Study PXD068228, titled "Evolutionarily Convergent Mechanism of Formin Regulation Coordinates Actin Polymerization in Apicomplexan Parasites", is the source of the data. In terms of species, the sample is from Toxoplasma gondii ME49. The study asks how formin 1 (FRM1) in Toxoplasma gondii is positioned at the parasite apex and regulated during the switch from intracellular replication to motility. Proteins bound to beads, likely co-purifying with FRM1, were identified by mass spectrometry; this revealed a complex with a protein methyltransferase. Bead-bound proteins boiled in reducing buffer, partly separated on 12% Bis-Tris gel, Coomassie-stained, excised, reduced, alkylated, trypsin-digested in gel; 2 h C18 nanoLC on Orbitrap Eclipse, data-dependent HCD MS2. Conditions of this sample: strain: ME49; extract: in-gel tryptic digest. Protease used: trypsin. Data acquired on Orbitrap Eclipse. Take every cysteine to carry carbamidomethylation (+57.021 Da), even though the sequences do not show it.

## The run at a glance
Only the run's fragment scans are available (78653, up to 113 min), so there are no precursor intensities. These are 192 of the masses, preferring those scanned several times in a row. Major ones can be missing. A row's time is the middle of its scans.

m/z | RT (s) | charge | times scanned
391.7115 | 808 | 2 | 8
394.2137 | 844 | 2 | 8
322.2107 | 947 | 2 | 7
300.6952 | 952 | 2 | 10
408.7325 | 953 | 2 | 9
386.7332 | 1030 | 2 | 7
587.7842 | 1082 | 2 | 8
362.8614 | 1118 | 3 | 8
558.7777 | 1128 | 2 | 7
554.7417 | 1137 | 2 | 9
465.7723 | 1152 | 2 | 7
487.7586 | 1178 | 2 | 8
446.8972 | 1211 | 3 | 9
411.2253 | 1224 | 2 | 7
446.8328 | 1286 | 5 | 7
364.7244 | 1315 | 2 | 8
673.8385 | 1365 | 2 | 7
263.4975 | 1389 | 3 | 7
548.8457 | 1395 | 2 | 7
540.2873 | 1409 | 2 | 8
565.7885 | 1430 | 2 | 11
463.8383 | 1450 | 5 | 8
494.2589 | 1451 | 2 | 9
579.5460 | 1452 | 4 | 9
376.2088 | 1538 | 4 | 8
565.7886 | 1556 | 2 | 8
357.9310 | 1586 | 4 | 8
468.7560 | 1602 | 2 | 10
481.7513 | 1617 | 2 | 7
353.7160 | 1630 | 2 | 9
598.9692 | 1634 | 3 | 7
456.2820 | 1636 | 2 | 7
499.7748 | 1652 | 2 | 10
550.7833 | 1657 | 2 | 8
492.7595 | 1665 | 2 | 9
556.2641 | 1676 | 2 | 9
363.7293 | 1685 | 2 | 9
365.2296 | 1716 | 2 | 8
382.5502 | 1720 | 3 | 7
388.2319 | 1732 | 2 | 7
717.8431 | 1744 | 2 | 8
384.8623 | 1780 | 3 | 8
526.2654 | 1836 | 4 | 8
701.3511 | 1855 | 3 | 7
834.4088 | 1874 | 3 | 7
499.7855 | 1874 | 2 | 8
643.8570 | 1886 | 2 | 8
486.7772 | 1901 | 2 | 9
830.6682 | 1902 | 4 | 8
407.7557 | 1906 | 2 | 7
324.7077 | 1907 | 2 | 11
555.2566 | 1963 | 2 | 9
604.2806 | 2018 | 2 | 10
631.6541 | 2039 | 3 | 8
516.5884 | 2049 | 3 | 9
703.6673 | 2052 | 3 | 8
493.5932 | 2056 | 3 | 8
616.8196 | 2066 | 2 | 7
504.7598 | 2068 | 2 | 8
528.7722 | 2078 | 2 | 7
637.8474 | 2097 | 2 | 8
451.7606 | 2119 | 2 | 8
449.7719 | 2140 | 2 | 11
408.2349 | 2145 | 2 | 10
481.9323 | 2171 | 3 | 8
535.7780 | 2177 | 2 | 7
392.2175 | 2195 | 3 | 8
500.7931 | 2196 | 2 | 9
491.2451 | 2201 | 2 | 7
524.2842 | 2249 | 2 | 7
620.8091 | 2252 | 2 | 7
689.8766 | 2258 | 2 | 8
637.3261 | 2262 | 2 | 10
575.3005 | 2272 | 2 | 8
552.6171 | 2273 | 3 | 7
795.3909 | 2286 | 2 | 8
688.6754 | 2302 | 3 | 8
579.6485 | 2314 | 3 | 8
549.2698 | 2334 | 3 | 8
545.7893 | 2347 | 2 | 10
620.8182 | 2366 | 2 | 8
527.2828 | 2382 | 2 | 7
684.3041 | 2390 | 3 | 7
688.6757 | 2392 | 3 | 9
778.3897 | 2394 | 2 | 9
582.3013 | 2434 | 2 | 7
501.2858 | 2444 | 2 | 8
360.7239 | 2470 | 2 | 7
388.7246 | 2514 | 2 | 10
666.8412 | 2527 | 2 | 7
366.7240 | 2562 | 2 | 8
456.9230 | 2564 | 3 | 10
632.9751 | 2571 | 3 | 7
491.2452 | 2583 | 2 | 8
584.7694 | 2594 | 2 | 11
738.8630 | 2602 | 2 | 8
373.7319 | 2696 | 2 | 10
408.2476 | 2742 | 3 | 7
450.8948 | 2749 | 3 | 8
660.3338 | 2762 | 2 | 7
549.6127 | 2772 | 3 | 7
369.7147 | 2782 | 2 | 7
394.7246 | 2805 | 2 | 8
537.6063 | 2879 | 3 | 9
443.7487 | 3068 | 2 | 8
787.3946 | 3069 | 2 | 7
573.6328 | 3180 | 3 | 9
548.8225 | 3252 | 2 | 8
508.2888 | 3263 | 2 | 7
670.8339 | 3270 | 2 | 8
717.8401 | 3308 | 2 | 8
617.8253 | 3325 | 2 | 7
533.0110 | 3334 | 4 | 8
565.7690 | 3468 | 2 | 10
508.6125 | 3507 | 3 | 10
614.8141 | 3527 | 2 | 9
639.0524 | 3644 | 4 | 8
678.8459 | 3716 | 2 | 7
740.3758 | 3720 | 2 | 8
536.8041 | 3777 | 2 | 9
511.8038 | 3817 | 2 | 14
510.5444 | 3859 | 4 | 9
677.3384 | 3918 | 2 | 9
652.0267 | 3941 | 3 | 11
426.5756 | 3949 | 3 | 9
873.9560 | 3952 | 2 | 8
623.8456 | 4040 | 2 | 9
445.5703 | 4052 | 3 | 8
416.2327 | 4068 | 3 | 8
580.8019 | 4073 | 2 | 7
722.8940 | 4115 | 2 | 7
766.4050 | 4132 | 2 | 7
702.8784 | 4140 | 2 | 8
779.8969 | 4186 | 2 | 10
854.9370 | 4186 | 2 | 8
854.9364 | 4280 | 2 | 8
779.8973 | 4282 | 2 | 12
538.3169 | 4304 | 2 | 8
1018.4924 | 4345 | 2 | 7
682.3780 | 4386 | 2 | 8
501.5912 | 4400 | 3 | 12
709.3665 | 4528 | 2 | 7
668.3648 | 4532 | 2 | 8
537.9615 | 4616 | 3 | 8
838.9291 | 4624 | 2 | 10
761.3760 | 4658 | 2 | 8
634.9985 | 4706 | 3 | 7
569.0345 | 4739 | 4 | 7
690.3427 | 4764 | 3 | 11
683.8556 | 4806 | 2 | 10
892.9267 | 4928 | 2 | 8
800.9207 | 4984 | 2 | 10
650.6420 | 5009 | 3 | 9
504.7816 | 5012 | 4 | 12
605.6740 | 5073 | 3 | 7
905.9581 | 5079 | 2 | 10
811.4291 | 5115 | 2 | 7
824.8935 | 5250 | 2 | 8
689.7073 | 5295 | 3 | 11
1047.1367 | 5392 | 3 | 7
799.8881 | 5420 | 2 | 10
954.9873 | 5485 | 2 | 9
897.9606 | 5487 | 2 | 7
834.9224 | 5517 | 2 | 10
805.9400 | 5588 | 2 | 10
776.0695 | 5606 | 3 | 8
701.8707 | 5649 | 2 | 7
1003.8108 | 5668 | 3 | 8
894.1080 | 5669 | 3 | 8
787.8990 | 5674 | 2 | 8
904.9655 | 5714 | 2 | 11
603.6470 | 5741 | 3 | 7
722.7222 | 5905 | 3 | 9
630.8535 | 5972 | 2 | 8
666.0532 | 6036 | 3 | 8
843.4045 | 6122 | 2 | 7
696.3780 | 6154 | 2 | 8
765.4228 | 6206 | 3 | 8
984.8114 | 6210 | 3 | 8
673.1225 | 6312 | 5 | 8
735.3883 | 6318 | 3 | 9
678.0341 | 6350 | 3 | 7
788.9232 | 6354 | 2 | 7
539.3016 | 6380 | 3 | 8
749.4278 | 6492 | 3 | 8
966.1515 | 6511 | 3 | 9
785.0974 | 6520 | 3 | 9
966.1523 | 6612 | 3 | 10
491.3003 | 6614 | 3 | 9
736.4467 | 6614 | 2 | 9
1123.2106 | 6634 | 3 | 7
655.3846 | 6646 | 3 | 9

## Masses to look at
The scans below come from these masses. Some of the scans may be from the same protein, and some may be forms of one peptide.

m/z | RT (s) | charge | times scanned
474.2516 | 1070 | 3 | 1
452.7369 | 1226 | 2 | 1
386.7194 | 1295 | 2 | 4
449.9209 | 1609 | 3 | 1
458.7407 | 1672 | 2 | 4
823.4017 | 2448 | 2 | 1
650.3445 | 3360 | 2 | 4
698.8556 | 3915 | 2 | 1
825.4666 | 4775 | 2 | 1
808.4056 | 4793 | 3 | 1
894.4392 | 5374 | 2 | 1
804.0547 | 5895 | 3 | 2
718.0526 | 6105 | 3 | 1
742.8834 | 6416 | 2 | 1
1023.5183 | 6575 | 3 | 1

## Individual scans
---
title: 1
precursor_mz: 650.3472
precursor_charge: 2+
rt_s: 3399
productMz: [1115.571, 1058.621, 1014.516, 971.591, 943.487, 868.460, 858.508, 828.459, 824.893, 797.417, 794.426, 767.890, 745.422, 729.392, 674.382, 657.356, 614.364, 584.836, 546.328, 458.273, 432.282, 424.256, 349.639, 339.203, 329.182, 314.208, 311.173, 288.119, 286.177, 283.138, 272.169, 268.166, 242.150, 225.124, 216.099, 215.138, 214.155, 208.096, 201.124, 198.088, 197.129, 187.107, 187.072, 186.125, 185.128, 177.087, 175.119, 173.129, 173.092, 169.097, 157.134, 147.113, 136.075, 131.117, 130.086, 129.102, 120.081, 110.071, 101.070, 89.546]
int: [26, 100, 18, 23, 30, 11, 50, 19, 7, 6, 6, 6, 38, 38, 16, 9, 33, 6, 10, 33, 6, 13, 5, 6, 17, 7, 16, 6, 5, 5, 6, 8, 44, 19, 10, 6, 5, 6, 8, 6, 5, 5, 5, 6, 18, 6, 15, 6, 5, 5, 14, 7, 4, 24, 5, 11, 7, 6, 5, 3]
Rank 1: ALTADVDGVPSVR
Confidence: firm, 99%
Other possibilities: none
Source protein: HECT-domain (Ubiquitin-transferase) domain-containing protein (TGME49_280660, S8GMU2)
Explained peaks:
157.134,a(2)
175.119,y(1)
185.128,b(2)
268.166,b(3)-18
286.177,b(3)
288.119,internal TAD
339.203,b(4)-18
458.273,y(4)
614.364,y(6)
729.392,y(7)
828.459,y(8)
943.487,y(9)
1014.516,y(10)
1115.571,y(11)
Probably mixed in: LQSILAQNTALK (2+), giving y(1) 147.113, b(2) 242.150, b(3) 329.182, y(4) 432.282, y(5) 546.328, y(6) 674.382, y(7) 745.422, y(8) 858.508, y(9) 971.591, y(10) 1058.621

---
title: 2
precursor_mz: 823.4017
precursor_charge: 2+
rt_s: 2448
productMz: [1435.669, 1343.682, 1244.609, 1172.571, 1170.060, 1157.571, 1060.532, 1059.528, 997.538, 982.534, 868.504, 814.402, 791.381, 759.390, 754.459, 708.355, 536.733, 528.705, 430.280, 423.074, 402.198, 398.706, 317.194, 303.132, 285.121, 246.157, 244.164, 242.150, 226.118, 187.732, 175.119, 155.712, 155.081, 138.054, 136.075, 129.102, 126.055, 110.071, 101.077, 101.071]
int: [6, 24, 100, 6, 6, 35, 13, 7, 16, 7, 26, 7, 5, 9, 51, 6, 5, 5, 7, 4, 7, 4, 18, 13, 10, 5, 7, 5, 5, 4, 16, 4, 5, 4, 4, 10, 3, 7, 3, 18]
Rank 1: SSQVSCENPNLIAAR
Confidence: firm, 99%
Other possibilities: none
Source protein: HECT-domain (Ubiquitin-transferase) domain-containing protein (TGME49_280660, S8GMU2)
Explained peaks:
101.071,immonium Q
175.119,y(1)
246.157,y(2)
285.121,b(3)-18
303.132,b(3)
317.194,y(3)
402.198,b(4)
430.280,y(4)
754.459,y(7)
814.402,precursor-18^2
868.504,y(8)
997.538,y(9)
1157.571,y(10)
1244.609,y(11)
1343.682,y(12)

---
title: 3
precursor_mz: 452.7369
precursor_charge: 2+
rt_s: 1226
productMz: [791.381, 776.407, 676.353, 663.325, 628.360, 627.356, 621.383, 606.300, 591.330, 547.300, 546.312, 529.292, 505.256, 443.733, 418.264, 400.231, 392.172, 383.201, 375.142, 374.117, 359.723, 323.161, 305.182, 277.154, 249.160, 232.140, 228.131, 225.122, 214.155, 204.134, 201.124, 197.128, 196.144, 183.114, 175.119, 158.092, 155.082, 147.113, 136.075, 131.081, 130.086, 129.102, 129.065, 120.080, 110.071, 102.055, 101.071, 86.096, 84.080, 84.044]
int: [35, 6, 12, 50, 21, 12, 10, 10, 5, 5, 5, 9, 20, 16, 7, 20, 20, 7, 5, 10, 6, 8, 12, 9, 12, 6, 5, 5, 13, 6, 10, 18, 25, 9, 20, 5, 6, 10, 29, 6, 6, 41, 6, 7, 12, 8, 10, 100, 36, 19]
Rank 1: QLGTLCGR
Confidence: firm, 99%
Other possibilities: none
Source protein: HECT-domain (Ubiquitin-transferase) domain-containing protein (TGME49_280660, S8GMU2)
Explained peaks:
84.044,immonium Q-17
86.096,immonium L/I
101.071,a(1)
158.092,y(1)-17
175.119,y(1)
214.155,a(2)
225.122,b(2)-17
232.140,y(2)
323.161,y(6)-18^2
375.142,y(3)-17
392.172,y(3)
443.733,precursor-18^2
505.256,y(4)
606.300,y(5)
663.325,y(6)
776.407,y(7)

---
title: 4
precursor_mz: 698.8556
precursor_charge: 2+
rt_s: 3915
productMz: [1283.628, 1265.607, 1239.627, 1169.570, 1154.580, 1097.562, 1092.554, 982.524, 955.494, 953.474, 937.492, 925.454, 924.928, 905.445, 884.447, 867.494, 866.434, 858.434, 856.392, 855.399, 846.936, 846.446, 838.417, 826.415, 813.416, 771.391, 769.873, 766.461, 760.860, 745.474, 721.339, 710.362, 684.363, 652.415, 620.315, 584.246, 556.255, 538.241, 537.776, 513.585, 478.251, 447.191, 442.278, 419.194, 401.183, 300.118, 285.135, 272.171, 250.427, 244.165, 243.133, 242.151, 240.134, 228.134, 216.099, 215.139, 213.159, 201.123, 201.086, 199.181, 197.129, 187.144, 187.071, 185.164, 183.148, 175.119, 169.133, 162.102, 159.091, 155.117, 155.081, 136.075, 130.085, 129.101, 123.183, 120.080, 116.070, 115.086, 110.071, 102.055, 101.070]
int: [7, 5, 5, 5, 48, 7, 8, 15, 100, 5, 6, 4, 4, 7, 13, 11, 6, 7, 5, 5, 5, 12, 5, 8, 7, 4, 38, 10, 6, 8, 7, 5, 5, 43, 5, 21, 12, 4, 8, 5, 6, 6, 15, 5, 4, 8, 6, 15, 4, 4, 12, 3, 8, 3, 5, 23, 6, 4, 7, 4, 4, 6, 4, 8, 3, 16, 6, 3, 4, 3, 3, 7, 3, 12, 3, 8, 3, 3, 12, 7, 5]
Rank 1: LEGDDTNPLGLPR
Confidence: firm, 99%
Other possibilities: none
Source protein: HECT-domain (Ubiquitin-transferase) domain-containing protein (TGME49_280660, S8GMU2)
Explained peaks:
102.055,immonium E
175.119,y(1)
215.139,a(2)
243.133,b(2)
272.171,y(2)
442.278,y(4)
652.415,y(6)
766.461,y(7)
867.494,y(8)
982.524,y(9)
1097.562,y(10)
1154.580,y(11)
1265.607,y(12)-18
1283.628,y(12)

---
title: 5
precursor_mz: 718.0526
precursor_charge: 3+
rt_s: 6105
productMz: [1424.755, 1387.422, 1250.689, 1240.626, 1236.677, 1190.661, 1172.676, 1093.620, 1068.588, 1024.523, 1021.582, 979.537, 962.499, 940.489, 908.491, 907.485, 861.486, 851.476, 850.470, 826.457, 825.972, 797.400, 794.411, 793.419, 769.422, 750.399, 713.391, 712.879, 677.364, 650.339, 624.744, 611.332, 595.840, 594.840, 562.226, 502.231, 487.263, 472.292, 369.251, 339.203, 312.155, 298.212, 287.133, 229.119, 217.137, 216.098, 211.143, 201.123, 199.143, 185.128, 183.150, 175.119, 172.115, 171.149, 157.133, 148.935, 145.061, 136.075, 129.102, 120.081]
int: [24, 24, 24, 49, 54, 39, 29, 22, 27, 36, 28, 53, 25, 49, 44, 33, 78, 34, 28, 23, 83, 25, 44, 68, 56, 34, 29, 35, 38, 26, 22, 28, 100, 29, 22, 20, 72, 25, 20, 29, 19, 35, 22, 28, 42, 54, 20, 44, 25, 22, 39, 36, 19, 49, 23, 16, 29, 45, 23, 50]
Rank 1: SGASQAIIALGDKFFSSPLSR
Confidence: firm, 99%
Other possibilities: none
Source protein: HECT-domain (Ubiquitin-transferase) domain-containing protein (TGME49_280660, S8GMU2)
Explained peaks:
120.081,immonium F
145.061,b(2)
175.119,y(1)
216.098,b(3)
287.133,internal ASQ
298.212,internal AII
369.251,internal AIIA
472.292,y(4)
502.231,b(6)
677.364,y(12)^2
712.879,y(13)^2
769.422,y(14)^2
793.419,y(7)
825.972,y(15)^2
861.486,y(16)^2
940.489,y(8)
1068.588,y(9)
1240.626,y(11)
1424.755,y(13)

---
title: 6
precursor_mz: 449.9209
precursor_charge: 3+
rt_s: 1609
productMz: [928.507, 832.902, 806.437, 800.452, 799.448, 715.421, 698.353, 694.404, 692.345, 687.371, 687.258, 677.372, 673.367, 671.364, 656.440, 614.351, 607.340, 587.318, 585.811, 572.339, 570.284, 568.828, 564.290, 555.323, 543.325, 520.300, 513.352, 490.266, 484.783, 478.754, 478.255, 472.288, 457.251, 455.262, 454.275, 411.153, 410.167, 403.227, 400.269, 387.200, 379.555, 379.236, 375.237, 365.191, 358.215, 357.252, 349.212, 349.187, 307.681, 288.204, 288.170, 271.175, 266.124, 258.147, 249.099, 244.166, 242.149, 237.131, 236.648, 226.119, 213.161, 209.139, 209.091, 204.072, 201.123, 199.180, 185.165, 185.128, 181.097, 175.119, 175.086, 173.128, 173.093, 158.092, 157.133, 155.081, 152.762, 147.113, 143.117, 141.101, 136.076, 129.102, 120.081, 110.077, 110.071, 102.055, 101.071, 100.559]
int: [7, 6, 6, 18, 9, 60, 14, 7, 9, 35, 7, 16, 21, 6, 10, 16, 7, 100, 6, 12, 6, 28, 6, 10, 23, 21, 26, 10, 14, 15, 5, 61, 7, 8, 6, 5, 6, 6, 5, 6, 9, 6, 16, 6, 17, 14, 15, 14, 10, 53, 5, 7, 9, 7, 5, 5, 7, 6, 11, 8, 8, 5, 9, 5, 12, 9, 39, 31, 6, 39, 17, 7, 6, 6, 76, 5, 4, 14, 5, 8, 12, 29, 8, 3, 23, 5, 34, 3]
Rank 1: LAVHQGAQAPSLR
Confidence: firm, 99%
Other possibilities: none
Source protein: HECT-domain (Ubiquitin-transferase) domain-containing protein (TGME49_280660, S8GMU2)
Explained peaks:
101.071,immonium Q
110.071,immonium H
157.133,a(2)
158.092,y(1)-17
173.128,internal SL-28
175.119,y(1)
185.128,b(2)
201.123,internal SL
236.648,y(4)^2
266.124,internal HQ
271.175,y(2)-17
288.204,y(2)
365.191,internal VHQ
375.237,y(3)
454.275,y(4)-18
455.262,y(4)-17
472.288,y(4)
478.255,b(10)-18^2
478.754,b(10)-17^2
543.325,y(5)
587.318,b(12)^2
677.372,b(7)
799.448,y(8)

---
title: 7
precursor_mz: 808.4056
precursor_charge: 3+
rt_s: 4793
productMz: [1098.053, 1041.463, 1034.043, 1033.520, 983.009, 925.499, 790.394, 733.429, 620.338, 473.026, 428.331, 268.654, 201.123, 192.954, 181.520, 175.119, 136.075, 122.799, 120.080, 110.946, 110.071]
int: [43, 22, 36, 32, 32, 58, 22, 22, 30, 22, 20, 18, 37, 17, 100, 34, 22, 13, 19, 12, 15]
Rank 1: EVETDSSARPALTGFELSSLASR
Confidence: good, 90%
Other possibilities: none
Source protein: HECT-domain (Ubiquitin-transferase) domain-containing protein (TGME49_280660, S8GMU2)
Explained peaks:
120.080,immonium F
175.119,y(1)
201.123,a(2)
620.338,y(6)
733.429,y(7)
925.499,y(18)^2
983.009,y(19)^2
1098.053,y(21)^2

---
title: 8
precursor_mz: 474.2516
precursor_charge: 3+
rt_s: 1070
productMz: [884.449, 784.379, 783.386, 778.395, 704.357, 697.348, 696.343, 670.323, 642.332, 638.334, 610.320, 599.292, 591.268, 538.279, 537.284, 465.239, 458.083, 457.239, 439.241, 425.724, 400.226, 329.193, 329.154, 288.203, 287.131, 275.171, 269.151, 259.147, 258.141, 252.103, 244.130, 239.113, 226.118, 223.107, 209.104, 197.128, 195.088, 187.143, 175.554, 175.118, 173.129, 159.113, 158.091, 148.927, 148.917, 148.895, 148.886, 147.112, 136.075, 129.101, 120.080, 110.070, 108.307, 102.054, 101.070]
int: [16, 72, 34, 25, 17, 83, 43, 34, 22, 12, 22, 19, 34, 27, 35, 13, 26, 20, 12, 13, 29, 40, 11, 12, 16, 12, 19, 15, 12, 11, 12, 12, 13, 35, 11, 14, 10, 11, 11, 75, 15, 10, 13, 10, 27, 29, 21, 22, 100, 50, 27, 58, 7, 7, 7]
Rank 1: RGDGVGGALTHAPGR
Confidence: firm, 99%
Other possibilities: none
Source protein: HECT-domain (Ubiquitin-transferase) domain-containing protein (TGME49_280660, S8GMU2)
Explained peaks:
110.070,immonium H
158.091,y(1)-17
175.118,y(1)
226.118,internal APG
269.151,y(5)^2
329.154,b(3)
329.193,y(3)
400.226,y(4)
537.284,y(5)
538.279,y(12)-17^2
599.292,b(7)
638.334,y(6)
642.332,a(8)
670.323,b(8)
884.449,b(10)

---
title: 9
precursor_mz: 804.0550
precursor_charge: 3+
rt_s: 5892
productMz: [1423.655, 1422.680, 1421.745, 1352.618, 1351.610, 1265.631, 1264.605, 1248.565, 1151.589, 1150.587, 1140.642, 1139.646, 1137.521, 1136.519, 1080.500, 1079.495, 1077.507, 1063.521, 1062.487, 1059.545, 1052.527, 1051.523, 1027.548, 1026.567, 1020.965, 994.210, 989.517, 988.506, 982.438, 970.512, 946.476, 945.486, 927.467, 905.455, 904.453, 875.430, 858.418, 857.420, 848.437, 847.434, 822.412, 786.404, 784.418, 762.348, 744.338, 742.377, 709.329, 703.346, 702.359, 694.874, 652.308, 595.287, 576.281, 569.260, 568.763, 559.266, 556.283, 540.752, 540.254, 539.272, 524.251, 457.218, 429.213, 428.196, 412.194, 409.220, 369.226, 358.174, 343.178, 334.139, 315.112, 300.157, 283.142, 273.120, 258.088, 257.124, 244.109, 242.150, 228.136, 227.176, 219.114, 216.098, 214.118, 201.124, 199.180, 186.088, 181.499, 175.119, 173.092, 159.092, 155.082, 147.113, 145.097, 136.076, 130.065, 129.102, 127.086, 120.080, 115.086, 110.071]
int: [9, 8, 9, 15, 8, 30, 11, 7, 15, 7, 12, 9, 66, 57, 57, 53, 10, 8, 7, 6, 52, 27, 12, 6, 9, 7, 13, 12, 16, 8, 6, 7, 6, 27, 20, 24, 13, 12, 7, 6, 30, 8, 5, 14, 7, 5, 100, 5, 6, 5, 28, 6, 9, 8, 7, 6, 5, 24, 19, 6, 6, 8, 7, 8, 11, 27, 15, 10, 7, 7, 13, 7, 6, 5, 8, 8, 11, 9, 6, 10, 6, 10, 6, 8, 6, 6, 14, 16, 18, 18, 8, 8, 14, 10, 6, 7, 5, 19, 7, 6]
Rank 1: TAGQAFADLLASQGPCLGGADSFR
Confidence: firm, 99%
Other possibilities: none
Source protein: HECT-domain (Ubiquitin-transferase) domain-containing protein (TGME49_280660, S8GMU2)
Explained peaks:
120.080,immonium F
145.097,a(2)
155.082,b(2)-18
173.092,b(2)
175.119,y(1)
186.088,internal GGA
228.136,internal LGG
257.124,internal AGQ
273.120,internal SQG
283.142,internal QGP
300.157,internal ADL
315.112,internal GPC
334.139,internal FAD
358.174,b(4)
409.220,y(3)
428.196,internal GPCL
429.213,b(5)
524.251,y(4)
540.254,y(10)^2
540.752,y(10)^2 isotope
568.763,y(11)^2
569.260,y(11)^2 isotope
576.281,b(6)
595.287,y(5)
652.308,y(6)
709.329,y(7)
744.338,b(8)-18
762.348,b(8)
822.412,y(8)
857.420,b(9)-18
858.418,b(9)-18 isotope
875.430,b(9)
970.512,b(10)-18
982.438,y(9)
988.506,b(10)
989.517,b(10) isotope
1059.545,b(11)
1062.487,y(10)-17
1079.495,y(10)
1080.500,y(10) isotope
1136.519,y(11)
1137.521,y(11) isotope
1351.610,y(13)
Probably mixed in: WGVNVFGYDLSPPR (2+), giving b(2) 244.109, b(3) 343.178, y(3) 369.226, b(4) 457.218, y(7) 847.434, y(8) 904.453, y(9) 1051.523, y(10) 1150.587

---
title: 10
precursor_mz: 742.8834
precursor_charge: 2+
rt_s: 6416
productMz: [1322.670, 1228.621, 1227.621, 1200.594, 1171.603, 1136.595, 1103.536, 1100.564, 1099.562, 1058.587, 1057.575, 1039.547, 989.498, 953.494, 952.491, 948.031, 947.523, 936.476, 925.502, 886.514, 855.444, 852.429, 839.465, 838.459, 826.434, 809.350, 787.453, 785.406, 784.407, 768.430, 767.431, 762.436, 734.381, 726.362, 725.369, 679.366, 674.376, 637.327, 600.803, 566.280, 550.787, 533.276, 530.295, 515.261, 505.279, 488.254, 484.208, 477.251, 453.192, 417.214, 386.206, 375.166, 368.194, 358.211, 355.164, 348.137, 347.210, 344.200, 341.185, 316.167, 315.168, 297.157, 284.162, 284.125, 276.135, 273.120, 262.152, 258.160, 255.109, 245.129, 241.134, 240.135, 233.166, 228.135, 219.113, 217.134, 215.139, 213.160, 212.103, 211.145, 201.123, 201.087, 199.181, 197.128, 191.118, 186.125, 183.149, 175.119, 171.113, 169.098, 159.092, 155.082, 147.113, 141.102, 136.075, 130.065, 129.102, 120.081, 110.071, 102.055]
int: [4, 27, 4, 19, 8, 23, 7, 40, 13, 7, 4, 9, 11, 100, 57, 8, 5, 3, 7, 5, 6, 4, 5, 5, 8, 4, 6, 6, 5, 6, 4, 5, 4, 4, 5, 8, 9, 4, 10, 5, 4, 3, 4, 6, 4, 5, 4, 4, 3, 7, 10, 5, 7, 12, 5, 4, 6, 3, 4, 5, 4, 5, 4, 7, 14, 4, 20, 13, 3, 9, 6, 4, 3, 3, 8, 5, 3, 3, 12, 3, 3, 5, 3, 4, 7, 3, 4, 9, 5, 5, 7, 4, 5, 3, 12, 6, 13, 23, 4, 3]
Rank 1: SGLGAFPAFLFDSR
Confidence: firm, 99%
Other possibilities: none
Source protein: HECT-domain (Ubiquitin-transferase) domain-containing protein (TGME49_280660, S8GMU2)
Explained peaks:
120.081,immonium F
175.119,y(1)
228.135,internal GLG
240.135,b(3)-18
245.129,y(2)-17
262.152,y(2)
276.135,internal GAF
297.157,b(4)-18
315.168,b(4)
316.167,internal AFP
358.211,a(5)
368.194,b(5)-18
386.206,b(5)
505.279,a(6)
515.261,b(6)-18
533.276,b(6)
637.327,y(5)
784.407,y(6)
855.444,y(7)
952.491,y(8)
1099.562,y(9)
1227.621,y(11)

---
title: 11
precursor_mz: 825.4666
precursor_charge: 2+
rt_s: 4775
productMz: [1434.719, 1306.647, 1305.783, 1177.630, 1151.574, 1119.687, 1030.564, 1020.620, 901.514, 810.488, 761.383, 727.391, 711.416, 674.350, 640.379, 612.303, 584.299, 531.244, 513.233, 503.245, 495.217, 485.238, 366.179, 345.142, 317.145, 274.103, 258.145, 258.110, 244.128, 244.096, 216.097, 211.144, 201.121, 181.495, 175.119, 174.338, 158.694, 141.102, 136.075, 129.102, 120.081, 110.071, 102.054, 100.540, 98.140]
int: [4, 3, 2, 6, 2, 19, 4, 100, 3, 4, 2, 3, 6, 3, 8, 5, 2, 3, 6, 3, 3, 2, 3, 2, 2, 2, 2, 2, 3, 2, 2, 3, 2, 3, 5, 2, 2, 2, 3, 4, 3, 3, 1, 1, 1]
Rank 1: ASGESVVPLVAPSALPR
Confidence: firm, 99%
Other possibilities: none
Source protein: HECT-domain (Ubiquitin-transferase) domain-containing protein (TGME49_280660, S8GMU2)
Explained peaks:
102.054,immonium E
175.119,y(1)
211.144,internal PL
216.097,b(3)
274.103,internal SGE
317.145,a(4)
345.142,b(4)
503.245,a(6)
513.233,b(6)-18
531.244,b(6)
612.303,b(7)-18
640.379,y(6)
711.416,y(7)
810.488,y(8)
1020.620,y(10)
1119.687,y(11)
1305.783,y(13)

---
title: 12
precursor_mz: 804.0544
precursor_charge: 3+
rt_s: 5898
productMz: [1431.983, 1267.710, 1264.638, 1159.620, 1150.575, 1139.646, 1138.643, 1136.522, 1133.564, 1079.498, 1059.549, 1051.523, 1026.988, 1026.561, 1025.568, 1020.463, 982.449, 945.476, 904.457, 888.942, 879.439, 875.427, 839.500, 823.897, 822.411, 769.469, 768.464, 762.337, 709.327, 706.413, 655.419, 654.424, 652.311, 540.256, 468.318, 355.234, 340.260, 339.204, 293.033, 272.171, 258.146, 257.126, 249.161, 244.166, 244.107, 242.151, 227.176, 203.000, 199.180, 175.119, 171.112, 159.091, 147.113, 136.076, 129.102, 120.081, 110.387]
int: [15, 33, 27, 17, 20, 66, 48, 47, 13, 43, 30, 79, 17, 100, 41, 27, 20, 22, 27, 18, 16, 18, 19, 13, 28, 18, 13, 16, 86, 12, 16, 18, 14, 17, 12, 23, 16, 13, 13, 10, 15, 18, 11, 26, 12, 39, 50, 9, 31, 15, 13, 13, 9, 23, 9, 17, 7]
Same precursor as scan 9 and at about the same time. The peaks in common include that scan's y(1), y(6), y(7), y(8), y(9), y(10), y(10)^2 and y(11).
Rank 1: TAGQAFADLLASQGPCLGGADSFR
Confidence: good, 90%
Other possibilities: none
Source protein: HECT-domain (Ubiquitin-transferase) domain-containing protein (TGME49_280660, S8GMU2)
Explained peaks:
120.081,immonium F
175.119,y(1)
257.126,internal AGQ
540.256,y(10)^2
652.311,y(6)
709.327,y(7)
762.337,b(8)
822.411,y(8)
875.427,b(9)
982.449,y(9)
1026.988,y(20)^2
1059.549,b(11)
1079.498,y(10)
1136.522,y(11)

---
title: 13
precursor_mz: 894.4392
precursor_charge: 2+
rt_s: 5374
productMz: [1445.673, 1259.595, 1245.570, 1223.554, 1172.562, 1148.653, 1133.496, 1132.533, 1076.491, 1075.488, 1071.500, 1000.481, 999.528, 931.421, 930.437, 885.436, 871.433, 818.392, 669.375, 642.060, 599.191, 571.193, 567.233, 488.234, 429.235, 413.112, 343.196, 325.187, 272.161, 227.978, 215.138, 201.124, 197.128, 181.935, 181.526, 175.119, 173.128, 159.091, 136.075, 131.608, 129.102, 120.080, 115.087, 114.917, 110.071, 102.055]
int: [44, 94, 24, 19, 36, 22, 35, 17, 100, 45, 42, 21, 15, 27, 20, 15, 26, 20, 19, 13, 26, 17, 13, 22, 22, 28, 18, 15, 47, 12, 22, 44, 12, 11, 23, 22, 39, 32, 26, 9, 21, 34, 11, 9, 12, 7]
Rank 1: SLAAWSTAESDAFYLR
Confidence: good, 90%
Other possibilities: none
Source protein: HECT-domain (Ubiquitin-transferase) domain-containing protein (TGME49_280660, S8GMU2)
Explained peaks:
102.055,immonium E
120.080,immonium F
136.075,immonium Y
159.091,immonium W
173.128,a(2)
175.119,y(1)
201.124,b(2)
272.161,b(3)
325.187,b(4)-18
343.196,b(4)
669.375,y(5)
871.433,y(7)
885.436,precursor-18^2
1000.481,y(8)
1172.562,y(10)
1259.595,y(11)
1445.673,y(12)

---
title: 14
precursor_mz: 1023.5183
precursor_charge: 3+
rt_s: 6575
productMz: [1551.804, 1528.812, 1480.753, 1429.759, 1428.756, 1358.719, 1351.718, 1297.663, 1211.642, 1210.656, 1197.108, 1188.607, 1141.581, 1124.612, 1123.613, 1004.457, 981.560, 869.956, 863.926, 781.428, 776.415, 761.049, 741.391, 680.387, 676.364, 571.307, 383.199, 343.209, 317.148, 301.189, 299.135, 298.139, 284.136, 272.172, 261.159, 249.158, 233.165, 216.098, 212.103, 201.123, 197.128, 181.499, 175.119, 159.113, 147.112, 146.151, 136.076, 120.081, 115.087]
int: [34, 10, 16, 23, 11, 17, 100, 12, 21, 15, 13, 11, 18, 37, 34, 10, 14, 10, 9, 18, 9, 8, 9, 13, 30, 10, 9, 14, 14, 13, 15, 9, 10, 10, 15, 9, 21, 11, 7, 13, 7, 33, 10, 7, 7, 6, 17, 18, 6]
Rank 1: FLSQTVQGELLDSVAEPLCTVTHTVAPR
Confidence: good, 90%
Other possibilities: none
Source protein: HECT-domain (Ubiquitin-transferase) domain-containing protein (TGME49_280660, S8GMU2)
Explained peaks:
120.081,immonium F
175.119,y(1)
201.123,internal LS
216.098,internal SQ
233.165,a(2)
261.159,b(2)
272.172,y(2)
298.139,internal AEP
299.135,internal SQT-18
317.148,internal SQT
343.209,y(3)
676.364,b(6)
680.387,y(6)
776.415,y(14)^2
781.428,y(7)
981.560,y(9)
1141.581,y(10)
1188.607,y(22)-17^2
1197.108,y(22)^2
1351.718,y(12)
1480.753,y(13)
1551.804,y(14)

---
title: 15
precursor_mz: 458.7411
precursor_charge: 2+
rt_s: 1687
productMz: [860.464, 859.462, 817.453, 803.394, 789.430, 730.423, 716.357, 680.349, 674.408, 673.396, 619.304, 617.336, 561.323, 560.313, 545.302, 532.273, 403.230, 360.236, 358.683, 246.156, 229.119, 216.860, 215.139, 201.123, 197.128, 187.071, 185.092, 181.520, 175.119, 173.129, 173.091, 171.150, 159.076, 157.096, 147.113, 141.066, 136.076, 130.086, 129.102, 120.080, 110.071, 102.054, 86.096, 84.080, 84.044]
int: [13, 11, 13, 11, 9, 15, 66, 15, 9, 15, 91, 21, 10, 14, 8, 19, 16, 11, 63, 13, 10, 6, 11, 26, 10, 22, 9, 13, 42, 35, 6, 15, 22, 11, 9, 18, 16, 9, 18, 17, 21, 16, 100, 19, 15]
Rank 1: LSPSELDR
Confidence: firm, 99%
Other possibilities: none
Source protein: HECT-domain (Ubiquitin-transferase) domain-containing protein (TGME49_280660, S8GMU2)
Explained peaks:
84.044,immonium E-18
86.096,immonium L/I
102.054,immonium E
157.096,internal SP-28
173.129,a(2)
175.119,y(1)
185.092,internal SP
201.123,b(2)
229.119,internal LD
358.683,y(6)^2
403.230,y(3)
532.273,y(4)
619.304,y(5)
716.357,y(6)
803.394,y(7)

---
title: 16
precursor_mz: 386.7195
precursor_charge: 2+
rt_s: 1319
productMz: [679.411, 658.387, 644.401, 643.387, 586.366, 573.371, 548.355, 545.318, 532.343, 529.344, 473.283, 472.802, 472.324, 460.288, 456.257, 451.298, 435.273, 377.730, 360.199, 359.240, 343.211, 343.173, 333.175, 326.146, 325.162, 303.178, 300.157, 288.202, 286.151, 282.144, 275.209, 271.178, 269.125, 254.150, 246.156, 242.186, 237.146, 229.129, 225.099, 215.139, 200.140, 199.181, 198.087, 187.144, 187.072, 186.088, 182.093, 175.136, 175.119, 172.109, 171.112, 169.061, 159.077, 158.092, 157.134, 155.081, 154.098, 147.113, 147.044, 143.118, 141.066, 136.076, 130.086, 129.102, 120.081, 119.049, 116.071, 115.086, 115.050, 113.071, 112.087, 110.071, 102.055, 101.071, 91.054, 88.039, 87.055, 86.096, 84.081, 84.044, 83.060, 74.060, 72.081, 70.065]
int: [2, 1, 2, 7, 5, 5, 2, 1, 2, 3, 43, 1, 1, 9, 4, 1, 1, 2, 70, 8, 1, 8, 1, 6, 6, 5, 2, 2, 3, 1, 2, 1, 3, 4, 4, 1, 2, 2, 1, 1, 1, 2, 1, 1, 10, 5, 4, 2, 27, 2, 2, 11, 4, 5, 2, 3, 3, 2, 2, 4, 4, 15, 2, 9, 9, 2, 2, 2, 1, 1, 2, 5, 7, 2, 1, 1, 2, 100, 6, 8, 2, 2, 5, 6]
Rank 1: DALIGQR
Confidence: firm, 98%
Other possibilities: none
Source protein: HECT-domain (Ubiquitin-transferase) domain-containing protein (TGME49_280660, S8GMU2)
Explained peaks:
84.044,immonium Q-17
86.096,immonium L/I
88.039,a(1)
101.071,immonium Q
112.087,immonium R-17
143.118,internal IG-28
158.092,y(1)-17
159.077,a(2)
169.061,b(2)-18
171.112,internal IG
175.119,y(1)
186.088,internal GQ
187.072,b(2)
237.146,y(4)^2
282.144,b(3)-18
286.151,y(2)-17
300.157,b(3)
303.178,y(2)
343.173,y(3)-17
360.199,y(3)
456.257,y(4)-17
473.283,y(4)
586.366,y(5)

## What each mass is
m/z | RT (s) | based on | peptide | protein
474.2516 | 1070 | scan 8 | RGDGVGGALTHAPGR | HECT-domain (Ubiquitin-transferase) domain-containing protein (S8GMU2)
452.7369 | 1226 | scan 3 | QLGTLCGR | HECT-domain (Ubiquitin-transferase) domain-containing protein (S8GMU2)
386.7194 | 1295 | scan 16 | DALIGQR | HECT-domain (Ubiquitin-transferase) domain-containing protein (S8GMU2)
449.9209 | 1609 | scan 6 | LAVHQGAQAPSLR | HECT-domain (Ubiquitin-transferase) domain-containing protein (S8GMU2)
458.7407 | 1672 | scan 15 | LSPSELDR | HECT-domain (Ubiquitin-transferase) domain-containing protein (S8GMU2)
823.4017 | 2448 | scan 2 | SSQVSCENPNLIAAR | HECT-domain (Ubiquitin-transferase) domain-containing protein (S8GMU2)
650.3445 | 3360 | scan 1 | ALTADVDGVPSVR | HECT-domain (Ubiquitin-transferase) domain-containing protein (S8GMU2)
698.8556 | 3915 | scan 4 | LEGDDTNPLGLPR | HECT-domain (Ubiquitin-transferase) domain-containing protein (S8GMU2)
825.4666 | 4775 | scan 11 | ASGESVVPLVAPSALPR | HECT-domain (Ubiquitin-transferase) domain-containing protein (S8GMU2)
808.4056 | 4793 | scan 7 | EVETDSSARPALTGFELSSLASR | HECT-domain (Ubiquitin-transferase) domain-containing protein (S8GMU2)
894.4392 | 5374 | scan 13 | SLAAWSTAESDAFYLR | HECT-domain (Ubiquitin-transferase) domain-containing protein (S8GMU2)
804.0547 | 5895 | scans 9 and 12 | TAGQAFADLLASQGPCLGGADSFR | HECT-domain (Ubiquitin-transferase) domain-containing protein (S8GMU2)
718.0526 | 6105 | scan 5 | SGASQAIIALGDKFFSSPLSR | HECT-domain (Ubiquitin-transferase) domain-containing protein (S8GMU2)
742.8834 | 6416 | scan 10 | SGLGAFPAFLFDSR | HECT-domain (Ubiquitin-transferase) domain-containing protein (S8GMU2)
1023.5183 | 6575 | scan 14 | FLSQTVQGELLDSVAEPLCTVTHTVAPR | HECT-domain (Ubiquitin-transferase) domain-containing protein (S8GMU2)

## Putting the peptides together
- Scans 1, 2, 3, 4, 5, 6, 7, 8, 9, 10, 11, 12, 13, 14, 15 and 16: 15 peptides of HECT-domain (Ubiquitin-transferase) domain-containing protein (TGME49_280660, S8GMU2). These scans cover residues 999-1012, 1111-1126, 1747-1761, 1779-1793, 1909-1921, 1948-1960, 1973-2000, 2262-2269, 2423-2430, 3059-3081, 3655-3661, 4139-4159, 4289-4301, 4544-4560 and 5105-5128 of its 17226 residues.